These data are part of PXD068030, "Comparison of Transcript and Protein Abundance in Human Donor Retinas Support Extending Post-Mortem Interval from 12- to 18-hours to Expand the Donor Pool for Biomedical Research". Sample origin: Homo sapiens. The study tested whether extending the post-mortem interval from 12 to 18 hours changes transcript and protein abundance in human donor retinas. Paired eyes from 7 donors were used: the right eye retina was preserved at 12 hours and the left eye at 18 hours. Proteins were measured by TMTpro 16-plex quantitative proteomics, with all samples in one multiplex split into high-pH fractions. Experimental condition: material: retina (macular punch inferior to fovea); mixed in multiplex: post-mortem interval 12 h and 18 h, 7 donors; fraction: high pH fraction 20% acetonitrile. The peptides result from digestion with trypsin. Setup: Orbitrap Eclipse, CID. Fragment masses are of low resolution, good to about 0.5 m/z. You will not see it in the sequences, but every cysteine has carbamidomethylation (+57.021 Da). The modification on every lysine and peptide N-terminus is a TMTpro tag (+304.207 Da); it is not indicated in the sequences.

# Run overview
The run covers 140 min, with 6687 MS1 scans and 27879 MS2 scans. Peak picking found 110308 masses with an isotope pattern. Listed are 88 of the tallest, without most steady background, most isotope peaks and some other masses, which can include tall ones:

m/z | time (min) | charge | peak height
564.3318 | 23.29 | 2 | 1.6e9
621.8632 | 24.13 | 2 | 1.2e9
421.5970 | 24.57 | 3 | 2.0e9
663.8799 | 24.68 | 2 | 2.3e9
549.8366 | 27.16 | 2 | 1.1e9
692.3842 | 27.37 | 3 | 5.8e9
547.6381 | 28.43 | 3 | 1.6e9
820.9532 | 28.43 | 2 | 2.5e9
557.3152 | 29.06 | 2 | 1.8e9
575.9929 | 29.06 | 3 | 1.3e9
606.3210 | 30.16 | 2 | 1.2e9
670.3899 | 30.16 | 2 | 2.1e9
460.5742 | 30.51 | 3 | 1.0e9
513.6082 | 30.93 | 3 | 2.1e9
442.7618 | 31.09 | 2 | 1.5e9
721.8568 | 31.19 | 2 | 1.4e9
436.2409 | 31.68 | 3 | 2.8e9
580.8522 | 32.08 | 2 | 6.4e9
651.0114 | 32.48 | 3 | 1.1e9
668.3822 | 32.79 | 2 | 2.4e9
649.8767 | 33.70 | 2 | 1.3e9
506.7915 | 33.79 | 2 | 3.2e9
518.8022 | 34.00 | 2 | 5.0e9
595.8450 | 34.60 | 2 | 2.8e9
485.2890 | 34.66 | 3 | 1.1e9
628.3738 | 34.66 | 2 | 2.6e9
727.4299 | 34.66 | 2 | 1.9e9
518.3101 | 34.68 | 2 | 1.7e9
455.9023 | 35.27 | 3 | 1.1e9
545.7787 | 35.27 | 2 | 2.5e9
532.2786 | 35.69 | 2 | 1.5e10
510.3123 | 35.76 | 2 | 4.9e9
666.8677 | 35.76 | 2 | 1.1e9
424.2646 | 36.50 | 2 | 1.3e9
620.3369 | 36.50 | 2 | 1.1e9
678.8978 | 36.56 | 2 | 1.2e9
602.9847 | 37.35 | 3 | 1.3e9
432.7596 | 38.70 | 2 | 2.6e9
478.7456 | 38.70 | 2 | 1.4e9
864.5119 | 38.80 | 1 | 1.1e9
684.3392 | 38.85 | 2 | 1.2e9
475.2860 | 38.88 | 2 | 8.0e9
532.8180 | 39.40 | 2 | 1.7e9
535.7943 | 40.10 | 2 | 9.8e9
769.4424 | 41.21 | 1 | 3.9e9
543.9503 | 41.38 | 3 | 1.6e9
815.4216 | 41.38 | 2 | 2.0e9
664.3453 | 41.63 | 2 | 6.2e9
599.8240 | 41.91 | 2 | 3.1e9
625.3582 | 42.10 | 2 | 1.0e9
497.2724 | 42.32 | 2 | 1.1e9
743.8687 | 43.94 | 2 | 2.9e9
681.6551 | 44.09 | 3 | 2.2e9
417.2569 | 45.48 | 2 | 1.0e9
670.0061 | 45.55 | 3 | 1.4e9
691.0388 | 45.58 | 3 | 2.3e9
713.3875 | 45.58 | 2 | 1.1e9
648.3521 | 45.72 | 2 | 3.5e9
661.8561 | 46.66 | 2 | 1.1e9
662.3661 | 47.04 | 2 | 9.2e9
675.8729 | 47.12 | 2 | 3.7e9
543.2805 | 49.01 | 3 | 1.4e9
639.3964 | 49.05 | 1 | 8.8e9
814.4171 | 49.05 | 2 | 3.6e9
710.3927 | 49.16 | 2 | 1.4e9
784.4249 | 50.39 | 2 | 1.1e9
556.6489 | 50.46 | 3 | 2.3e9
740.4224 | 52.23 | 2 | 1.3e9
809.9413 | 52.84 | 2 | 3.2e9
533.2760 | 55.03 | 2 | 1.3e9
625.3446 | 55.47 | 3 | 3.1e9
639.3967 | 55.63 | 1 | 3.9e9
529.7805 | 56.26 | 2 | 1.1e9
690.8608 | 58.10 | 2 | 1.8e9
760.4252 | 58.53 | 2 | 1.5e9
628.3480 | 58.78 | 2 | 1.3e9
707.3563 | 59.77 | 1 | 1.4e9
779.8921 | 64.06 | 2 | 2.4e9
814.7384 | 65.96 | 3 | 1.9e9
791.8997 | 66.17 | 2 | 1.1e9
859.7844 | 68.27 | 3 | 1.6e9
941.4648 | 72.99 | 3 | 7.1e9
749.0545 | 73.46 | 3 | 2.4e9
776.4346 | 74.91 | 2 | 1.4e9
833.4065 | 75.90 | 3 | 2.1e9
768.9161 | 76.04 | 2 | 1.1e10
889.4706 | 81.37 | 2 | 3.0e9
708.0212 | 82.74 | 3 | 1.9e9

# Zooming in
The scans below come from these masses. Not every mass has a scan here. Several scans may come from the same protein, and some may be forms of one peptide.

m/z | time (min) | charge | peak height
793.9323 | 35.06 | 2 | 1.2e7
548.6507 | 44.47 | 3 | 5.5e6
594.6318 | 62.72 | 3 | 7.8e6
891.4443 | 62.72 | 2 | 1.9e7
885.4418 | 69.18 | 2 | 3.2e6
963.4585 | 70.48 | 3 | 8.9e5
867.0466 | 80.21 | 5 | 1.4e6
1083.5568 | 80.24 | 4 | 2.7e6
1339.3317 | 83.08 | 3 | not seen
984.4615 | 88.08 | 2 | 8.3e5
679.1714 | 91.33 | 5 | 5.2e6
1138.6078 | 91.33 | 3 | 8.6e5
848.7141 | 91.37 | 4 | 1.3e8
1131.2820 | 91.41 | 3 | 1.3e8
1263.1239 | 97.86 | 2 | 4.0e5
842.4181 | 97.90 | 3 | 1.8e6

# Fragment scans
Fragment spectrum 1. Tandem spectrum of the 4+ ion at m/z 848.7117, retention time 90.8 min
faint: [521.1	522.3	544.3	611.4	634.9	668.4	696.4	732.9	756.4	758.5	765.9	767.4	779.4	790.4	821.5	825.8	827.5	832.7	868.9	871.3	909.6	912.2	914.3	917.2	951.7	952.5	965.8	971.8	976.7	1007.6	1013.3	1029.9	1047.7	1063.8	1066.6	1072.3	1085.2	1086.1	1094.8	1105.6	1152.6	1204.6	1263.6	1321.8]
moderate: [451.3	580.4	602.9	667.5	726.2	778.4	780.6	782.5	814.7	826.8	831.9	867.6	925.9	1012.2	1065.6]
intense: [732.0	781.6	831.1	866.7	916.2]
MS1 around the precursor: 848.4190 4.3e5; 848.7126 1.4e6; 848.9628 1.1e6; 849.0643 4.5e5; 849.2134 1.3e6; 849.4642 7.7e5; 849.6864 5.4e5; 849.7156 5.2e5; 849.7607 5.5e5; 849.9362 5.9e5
Peptide: AATTEPTEVEEVVPALEPTETLLSEK
Estimated probability: 99%
Protein: Bcl-2-like protein 13 (BCL2L13, Q9BXK5)
Peak assignments: b(12)++ = 781.6, b(13)++ = 831.1, y(13)++ = 866.7, y(14)++ = 916.2, b(11)++ = 732.0, y(3) = 667.5, y(1) = 451.3, b(5) = 778.4, y(4) = 780.6, b(9)++ = 602.9, y(10)++ = 726.2, y(2) = 580.4, y(15)++ = 965.8, y(17)++ = 1094.8, b(16)++ = 971.8, y(9) = 1321.8, y(3) M+1 = 668.4, b(8) = 1105.6, b(5) M+1 = 779.4, b(9) = 1204.6

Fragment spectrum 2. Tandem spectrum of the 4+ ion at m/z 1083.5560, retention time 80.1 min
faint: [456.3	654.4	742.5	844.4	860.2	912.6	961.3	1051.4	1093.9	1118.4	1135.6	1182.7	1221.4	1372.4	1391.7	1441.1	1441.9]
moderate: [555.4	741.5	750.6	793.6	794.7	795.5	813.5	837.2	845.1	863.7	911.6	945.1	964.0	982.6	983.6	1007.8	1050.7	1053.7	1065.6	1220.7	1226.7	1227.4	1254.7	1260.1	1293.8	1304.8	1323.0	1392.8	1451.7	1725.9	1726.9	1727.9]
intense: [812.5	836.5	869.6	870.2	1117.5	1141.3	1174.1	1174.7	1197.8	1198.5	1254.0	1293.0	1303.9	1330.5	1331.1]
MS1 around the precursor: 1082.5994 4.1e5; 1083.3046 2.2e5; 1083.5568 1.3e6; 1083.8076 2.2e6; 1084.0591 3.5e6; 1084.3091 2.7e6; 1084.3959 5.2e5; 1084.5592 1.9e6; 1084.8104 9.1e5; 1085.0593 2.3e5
Peptide: SENNSSNSDIVHVEKEEVPEGMEEAAVASVVLPAR
Estimated probability: 99%
Protein: Bcl-2-like protein 13 (BCL2L13, Q9BXK5)
Peak assignments: b(18)+++ = 869.6, b(26)+++ = 1141.3, b(31)+++ = 1293.0, b(17)++ = 1254.0, b(18)++ = 1303.9, b(28)+++ = 1197.8, b(27)+++ = 1174.1, y(8) = 812.5, b(5) or b(17)+++ = 836.5, b(25)+++ = 1117.5, b(32)+++ = 1330.5, y(17) = 1725.9, y(7) = 741.5, y(17) M+1 = 1726.9, y(9) = 911.6, b(23)+++ = 1050.7, y(10) = 982.6, b(20)+++ = 945.1, y(5) = 555.4, y(17)++ = 863.7, y(8) M+1 = 813.5, b(22)+++ = 1007.8, y(22)++ = 1323.0, b(11) = 1451.7, b(21)+++ = 964.0, y(11) = 1053.7, y(15)++ = 750.6, y(10) M+1 = 983.6, y(7) M+1 = 742.5, y(9) M+1 = 912.6, b(13)++ = 844.4, y(12) = 1182.7, y(4) = 456.3, y(6) = 654.4, y(23)++ = 1372.4, b(24)+++ = 1093.9, y(24)++ = 1441.1

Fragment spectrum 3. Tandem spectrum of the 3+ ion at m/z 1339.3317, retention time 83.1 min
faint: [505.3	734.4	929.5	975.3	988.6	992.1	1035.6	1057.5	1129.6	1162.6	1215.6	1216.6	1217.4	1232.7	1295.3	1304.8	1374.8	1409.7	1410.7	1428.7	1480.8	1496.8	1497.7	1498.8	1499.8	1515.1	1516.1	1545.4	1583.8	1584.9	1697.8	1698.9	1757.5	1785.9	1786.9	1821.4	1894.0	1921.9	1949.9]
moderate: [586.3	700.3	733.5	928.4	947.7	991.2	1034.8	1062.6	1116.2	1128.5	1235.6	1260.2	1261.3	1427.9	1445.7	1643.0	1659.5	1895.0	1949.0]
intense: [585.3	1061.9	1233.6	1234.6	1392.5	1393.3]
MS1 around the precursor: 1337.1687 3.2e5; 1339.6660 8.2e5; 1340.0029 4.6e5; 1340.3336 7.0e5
Peptide: AEPMPSASSAPPASSLYSSPVNSSAPLAEDIDPELAR
Estimated probability: 99%
Protein: Hepatocyte growth factor-regulated tyrosine kinase substrate (HGS, O14964)
Peak assignments: b(10) = 1233.6, y(27)++ = 1392.5, b(10) M+1 = 1234.6, y(5) = 585.3, b(19)++ = 1061.9, y(28)++ = 1427.9, y(20)++ = 1034.8, y(19)++ = 991.2, y(8) = 928.4, y(18)++ = 947.7, b(4) = 733.5, y(5) M+1 = 586.3, y(10) = 1128.5, y(6) = 700.3, b(17) = 1949.0, y(18) M+1 = 1895.0, y(21)++ = 1116.2, y(34)-H2O++ = 1698.9, y(13) = 1409.7, y(18) = 1894.0, y(14) = 1496.8, b(17) M+1 = 1949.9, y(10) M+1 = 1129.6, b(7) = 988.6, b(13) = 1498.8, b(16) = 1785.9, b(4) M+1 = 734.4, b(13) M+1 = 1499.8, y(32)-H2O++ = 1584.9, y(16) = 1697.8, b(2) = 505.3, b(10)-H2O = 1215.6, y(8) M+1 = 929.5, b(9) = 1162.6, y(14) M+1 = 1497.7, b(16) M+1 = 1786.9, y(15) = 1583.8

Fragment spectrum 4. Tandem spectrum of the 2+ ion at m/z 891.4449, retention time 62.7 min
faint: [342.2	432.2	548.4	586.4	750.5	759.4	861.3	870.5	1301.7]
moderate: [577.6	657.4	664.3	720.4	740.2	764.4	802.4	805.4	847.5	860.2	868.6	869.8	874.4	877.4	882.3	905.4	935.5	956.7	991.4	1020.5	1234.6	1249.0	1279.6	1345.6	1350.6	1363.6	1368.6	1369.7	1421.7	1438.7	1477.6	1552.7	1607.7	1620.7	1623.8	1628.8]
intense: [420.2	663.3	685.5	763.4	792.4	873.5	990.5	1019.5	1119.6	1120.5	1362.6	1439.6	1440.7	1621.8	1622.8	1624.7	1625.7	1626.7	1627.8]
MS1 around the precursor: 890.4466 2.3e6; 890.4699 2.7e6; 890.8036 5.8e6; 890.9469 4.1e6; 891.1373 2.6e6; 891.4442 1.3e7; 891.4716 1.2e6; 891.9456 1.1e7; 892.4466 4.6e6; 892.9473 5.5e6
Peptide: DQDELNPYAAWR
Estimated probability: 99%
Protein: Mitochondrial import inner membrane translocase subunit TIM44 (TIMM44, O43615)
Peak assignments: y(9) = 1119.6, b(3) = 663.3, b(6) = 1019.5, y(6) = 763.4, y(11) = 1362.6, b(1) = 420.2, y(8) = 990.5, b(4) = 792.4, y(9) M+1 = 1120.5, y(7) = 877.4, y(11) M+1 = 1363.6, b(10) = 1421.7, b(6) M+1 = 1020.5, y(10) = 1234.6, precursor-H2O++ = 882.3, b(3) M+1 = 664.3, b(5) = 905.4, b(9) = 1350.6, b(8) = 1279.6, y(8) M+1 = 991.4, b(11) = 1607.7, b(2) = 548.4, y(3) = 432.2

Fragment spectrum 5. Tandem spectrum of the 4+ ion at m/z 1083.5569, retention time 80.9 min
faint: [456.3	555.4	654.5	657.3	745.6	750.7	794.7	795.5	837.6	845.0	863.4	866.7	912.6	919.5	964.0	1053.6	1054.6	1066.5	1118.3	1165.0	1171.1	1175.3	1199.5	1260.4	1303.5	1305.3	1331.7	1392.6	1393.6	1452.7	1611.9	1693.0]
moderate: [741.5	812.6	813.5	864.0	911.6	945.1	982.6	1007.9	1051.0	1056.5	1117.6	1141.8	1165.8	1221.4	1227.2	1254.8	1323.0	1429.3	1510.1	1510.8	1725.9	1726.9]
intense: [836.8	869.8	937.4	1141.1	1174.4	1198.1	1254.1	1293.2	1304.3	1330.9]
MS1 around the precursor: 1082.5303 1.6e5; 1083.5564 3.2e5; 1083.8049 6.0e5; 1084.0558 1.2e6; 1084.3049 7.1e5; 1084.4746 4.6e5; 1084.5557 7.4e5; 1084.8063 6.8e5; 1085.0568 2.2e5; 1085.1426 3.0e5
Same precursor as scan 2. Shared peaks include scan 2's y(8), y(9), y(10), y(11), y(15)++, y(17), y(17)++ and y(22)++.
Peptide: SENNSSNSDIVHVEKEEVPEGMEEAAVASVVLPAR
Estimated probability: 90%
Protein: Bcl-2-like protein 13 (BCL2L13, Q9BXK5)
Peak assignments: b(18)+++ = 869.8, b(26)+++ = 1141.1, b(17)++ = 1254.1, b(17)+++ = 836.8, y(8) = 812.6, b(25)+++ = 1117.6, y(7) = 741.5, y(17) = 1725.9, y(17) M+1 = 1726.9, y(9) = 911.6, y(10) = 982.6, y(8) M+1 = 813.5, b(22)+++ = 1007.9, b(20)+++ = 945.1, b(22)++ = 1510.8, y(22)++ = 1323.0, y(5) = 555.4, y(6) = 654.5, y(11) = 1053.6, y(9) M+1 = 912.6, y(11) M+1 = 1054.6, y(15)++ = 750.7, b(18)++ = 1303.5, y(17)++ = 863.4, y(8)-H2O = 794.7, b(21)+++ = 964.0, y(16)-NH3 = 1611.9

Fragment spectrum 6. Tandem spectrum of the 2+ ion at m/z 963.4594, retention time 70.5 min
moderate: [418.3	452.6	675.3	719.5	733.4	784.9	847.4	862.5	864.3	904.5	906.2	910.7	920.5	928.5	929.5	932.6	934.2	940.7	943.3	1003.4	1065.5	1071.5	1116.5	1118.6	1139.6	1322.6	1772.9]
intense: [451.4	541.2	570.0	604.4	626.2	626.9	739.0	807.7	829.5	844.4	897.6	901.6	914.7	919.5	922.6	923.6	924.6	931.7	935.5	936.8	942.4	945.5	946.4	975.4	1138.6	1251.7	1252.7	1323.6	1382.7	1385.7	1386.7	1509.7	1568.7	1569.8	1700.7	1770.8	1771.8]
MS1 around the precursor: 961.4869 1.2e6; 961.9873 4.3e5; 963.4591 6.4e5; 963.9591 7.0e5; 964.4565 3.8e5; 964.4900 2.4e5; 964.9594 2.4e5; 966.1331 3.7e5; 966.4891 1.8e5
Peptide: no confident match

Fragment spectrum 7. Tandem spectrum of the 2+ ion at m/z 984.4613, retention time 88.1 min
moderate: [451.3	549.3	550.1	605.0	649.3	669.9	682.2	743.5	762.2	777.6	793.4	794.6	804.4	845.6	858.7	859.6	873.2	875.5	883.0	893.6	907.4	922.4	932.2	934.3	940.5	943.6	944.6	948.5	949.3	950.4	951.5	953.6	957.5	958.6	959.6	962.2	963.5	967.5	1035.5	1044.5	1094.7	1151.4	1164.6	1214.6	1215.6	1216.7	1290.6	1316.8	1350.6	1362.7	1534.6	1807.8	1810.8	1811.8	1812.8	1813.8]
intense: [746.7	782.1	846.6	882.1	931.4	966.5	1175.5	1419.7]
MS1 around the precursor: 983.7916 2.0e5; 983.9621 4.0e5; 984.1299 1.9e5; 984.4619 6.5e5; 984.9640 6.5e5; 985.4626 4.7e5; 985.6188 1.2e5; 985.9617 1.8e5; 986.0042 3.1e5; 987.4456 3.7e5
Peptide: EDEDEIEWWWAR
Estimated probability: 90%
Protein: Apoptosis-stimulating of p53 protein 2 (TP53BP2, Q13625)
Peak assignments: y(10) = 1419.7, y(8) = 1175.5, b(4) = 793.4, y(5) = 804.4, b(7) = 1164.6, b(5) = 922.4, b(2) = 549.3, b(8) = 1350.6, b(6) = 1035.5, y(11) = 1534.6, y(9) = 1290.6

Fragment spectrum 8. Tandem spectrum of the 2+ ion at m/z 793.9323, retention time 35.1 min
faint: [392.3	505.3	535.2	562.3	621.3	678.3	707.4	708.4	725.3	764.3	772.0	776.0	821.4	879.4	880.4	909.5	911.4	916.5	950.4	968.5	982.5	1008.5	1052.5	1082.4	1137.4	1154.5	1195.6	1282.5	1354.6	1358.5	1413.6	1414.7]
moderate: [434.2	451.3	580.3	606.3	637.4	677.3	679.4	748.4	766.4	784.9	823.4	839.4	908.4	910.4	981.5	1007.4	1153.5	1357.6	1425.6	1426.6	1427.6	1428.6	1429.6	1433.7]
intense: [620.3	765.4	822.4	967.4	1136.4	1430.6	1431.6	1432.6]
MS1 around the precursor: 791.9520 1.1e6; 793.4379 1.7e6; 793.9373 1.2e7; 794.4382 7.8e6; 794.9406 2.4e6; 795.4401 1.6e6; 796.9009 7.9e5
Peptide: SLDSN[+0.9840]GAGEK
Estimated probability: 98%
Protein: Bcl-2-like protein 13 (BCL2L13, Q9BXK5)
Peak assignments: y(5) = 765.4, b(5) = 822.4, b(3) = 620.3, y(7) = 967.4, b(9) = 1136.4, y(1) = 451.3, y(5)-NH3 = 748.4, y(2) = 580.3, precursor-H2O++ = 784.9, y(5) M+1 = 766.4, b(5) M+1 = 823.4, a(4) = 679.4, b(8) = 1007.4, y(1)-NH3 = 434.2, y(3) = 637.4, y(7) M+1 = 968.5, y(6) = 880.4, y(8) = 1082.4, b(7) = 950.4, b(9) M+1 = 1137.4, b(4) = 707.4, b(3) M+1 = 621.3, b(2) = 505.3, b(1) = 392.3, y(9) = 1195.6, y(2)-H2O = 562.3, b(6) = 879.4, b(8) M+1 = 1008.5, y(4) = 708.4

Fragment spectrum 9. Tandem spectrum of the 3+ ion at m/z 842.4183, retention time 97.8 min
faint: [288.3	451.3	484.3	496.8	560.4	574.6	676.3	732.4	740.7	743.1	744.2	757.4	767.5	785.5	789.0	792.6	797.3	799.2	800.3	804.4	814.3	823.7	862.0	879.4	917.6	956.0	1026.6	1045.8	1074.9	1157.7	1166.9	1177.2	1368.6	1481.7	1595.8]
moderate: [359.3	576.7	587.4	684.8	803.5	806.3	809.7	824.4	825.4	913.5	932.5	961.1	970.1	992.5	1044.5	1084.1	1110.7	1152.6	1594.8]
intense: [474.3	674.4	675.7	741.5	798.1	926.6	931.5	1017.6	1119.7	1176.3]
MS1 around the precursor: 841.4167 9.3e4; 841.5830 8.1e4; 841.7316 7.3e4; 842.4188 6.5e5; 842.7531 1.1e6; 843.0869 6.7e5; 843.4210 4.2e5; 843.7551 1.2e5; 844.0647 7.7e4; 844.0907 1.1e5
Peptide: SGEDADLCSELLQESLDALR
Estimated probability: 99%
Protein: E3 ubiquitin-protein ligase HERC2 (HERC2, O95714)
Peak assignments: b(19)++ = 1176.3, b(14)++ = 926.6, b(18)++ = 1119.7, b(11)++ = 741.5, b(16)-H2O++ = 1017.6, b(12)++ = 798.1, b(10)-H2O++ = 675.7, y(4) = 474.3, y(8) = 931.5, y(6) = 674.4, y(7) = 803.5, y(14)++ = 824.4, b(15)-H2O++ = 961.1, b(10)++ = 684.8, b(15)++ = 970.1, y(5) = 587.4, b(17)++ = 1084.1, b(7) = 992.5, y(9) = 1044.5, b(12) = 1594.8, b(8) = 1152.6, y(8) M+1 = 932.5, y(8)-H2O = 913.5, y(3) = 359.3, b(18)-H2O++ = 1110.7, b(10) = 1368.6, b(6) = 879.4, y(7)-H2O = 785.5, y(7) M+1 = 804.4, y(10) = 1157.7, b(12) M+1 = 1595.8, b(13)++ = 862.0, y(2) = 288.3, b(11) = 1481.7, b(11)-H2O++ = 732.4, b(7)++ = 496.8, y(13)++ = 767.5, b(3)-H2O = 560.4, b(12)-H2O++ = 789.0

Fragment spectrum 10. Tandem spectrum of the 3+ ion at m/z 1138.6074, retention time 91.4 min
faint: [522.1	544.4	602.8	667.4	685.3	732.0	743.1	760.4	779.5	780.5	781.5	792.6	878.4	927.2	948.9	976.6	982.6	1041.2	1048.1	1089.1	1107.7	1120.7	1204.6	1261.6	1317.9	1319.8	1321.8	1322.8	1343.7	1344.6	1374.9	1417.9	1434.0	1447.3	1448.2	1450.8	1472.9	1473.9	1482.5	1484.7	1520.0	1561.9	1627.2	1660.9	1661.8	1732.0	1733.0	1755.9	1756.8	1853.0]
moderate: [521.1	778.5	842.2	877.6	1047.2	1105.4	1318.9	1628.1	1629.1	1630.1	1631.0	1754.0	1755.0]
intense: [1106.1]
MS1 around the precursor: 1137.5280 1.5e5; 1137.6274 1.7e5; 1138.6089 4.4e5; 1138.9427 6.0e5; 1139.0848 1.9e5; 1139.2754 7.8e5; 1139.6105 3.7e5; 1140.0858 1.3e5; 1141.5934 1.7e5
Compared with scan 1, the neutral mass is about 21.98 Da heavier. The peaks in common include that scan's b(5), b(9), y(3) and y(9). Moved by the same mass, divided by the ion's charge: that scan's y(13)++ to 877.6, y(14)++ to 927.2, y(17)++ to 1105.4.
Peptide: AATTEPTEVEEVVPALEPTETLLSEK, carrying a sodium ion in place of a proton (+21.982 Da) at an undetermined site
Estimated probability: 90%
Protein: Bcl-2-like protein 13 (BCL2L13, Q9BXK5)
Peak assignments: y(13) = 1754.0, b(5) = 778.5, y(13) M+1 = 1755.0, y(13)++ = 877.6, b(17)++ = 1047.2, y(17)++ = 1105.4, y(21)++ = 1318.9, y(16)++ = 1041.2, y(9) = 1321.8, y(3) = 667.4, b(5) M+1 = 779.5, b(13) = 1660.9, y(10) = 1472.9, b(9) = 1204.6, y(25)++ = 1520.0, y(23)++ = 1434.0, y(14)++ = 927.2, b(13) M+1 = 1661.8, b(25)++ = 1482.5, b(12) = 1561.9, b(22)++ = 1317.9, y(14) = 1853.0, y(9) M+1 = 1322.8, b(24)++ = 1417.9, y(10) M+1 = 1473.9, b(5)-H2O = 760.4

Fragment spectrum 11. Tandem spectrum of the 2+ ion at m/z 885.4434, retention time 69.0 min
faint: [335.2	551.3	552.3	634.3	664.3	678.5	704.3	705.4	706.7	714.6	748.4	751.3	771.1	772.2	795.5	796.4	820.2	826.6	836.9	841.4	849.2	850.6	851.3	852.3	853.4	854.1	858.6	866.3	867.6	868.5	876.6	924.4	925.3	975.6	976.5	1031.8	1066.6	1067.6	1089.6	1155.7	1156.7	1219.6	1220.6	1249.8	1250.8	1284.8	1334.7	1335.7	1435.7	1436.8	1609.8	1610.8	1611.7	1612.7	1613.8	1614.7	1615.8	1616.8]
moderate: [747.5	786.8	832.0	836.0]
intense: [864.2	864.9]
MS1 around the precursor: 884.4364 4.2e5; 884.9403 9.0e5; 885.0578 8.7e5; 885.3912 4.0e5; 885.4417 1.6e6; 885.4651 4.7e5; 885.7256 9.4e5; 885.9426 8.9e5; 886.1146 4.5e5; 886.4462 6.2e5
Peptide: MDLMVGDEASELR
Estimated probability: 90%
Protein: Isoform 2 of Actin-related protein 2 (ACTR2, P61160-2)
Peak assignments: y(6) = 704.3, y(11) = 1219.6, b(7) = 1066.6, b(2) = 551.3, b(4) = 795.5, y(11) M+1 = 1220.6, b(7) M+1 = 1067.6, b(4) M+1 = 796.4, y(9) = 975.6, b(3) = 664.3, y(9) M+1 = 976.5, b(2) M+1 = 552.3, y(10)-NH3 = 1089.6, b(10)-H2O = 1335.7, y(12) = 1334.7

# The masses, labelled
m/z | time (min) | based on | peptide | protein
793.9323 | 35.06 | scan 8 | SLDSN[+0.9840]GAGEK | BCL2L13
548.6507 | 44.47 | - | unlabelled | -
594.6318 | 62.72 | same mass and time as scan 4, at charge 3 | DQDELNPYAAWR | TIMM44
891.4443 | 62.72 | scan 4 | DQDELNPYAAWR | TIMM44
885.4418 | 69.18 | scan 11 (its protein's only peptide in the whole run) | MDLMVGDEASELR | ACTR2 (rests on one peptide)
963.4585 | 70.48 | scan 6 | unlabelled | -
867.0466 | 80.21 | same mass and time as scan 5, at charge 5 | SENNSSNSDIVHVEKEEVPEGMEEAAVASVVLPAR | BCL2L13
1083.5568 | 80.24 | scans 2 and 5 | SENNSSNSDIVHVEKEEVPEGMEEAAVASVVLPAR | BCL2L13
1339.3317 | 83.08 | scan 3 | AEPMPSASSAPPASSLYSSPVNSSAPLAEDIDPELAR | HGS
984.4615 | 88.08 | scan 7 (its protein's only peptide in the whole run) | EDEDEIEWWWAR | TP53BP2 (rests on one peptide)
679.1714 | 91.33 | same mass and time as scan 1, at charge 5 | AATTEPTEVEEVVPALEPTETLLSEK | BCL2L13
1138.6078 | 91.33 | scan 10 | AATTEPTEVEEVVPALEPTETLLSEK with a sodium ion in place of a proton (+21.982 Da); the site is not settled | BCL2L13
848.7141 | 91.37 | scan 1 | AATTEPTEVEEVVPALEPTETLLSEK | BCL2L13
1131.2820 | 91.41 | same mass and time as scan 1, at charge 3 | AATTEPTEVEEVVPALEPTETLLSEK | BCL2L13
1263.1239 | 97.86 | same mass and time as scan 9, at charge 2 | SGEDADLCSELLQESLDALR | HERC2
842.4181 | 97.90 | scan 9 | SGEDADLCSELLQESLDALR | HERC2

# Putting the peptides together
- Scans 1, 2, 5, 8 and 10: 3 peptides of Bcl-2-like protein 13 (BCL2L13, Q9BXK5). These scans cover residues 288-332 and 387-412 of its 485 residues.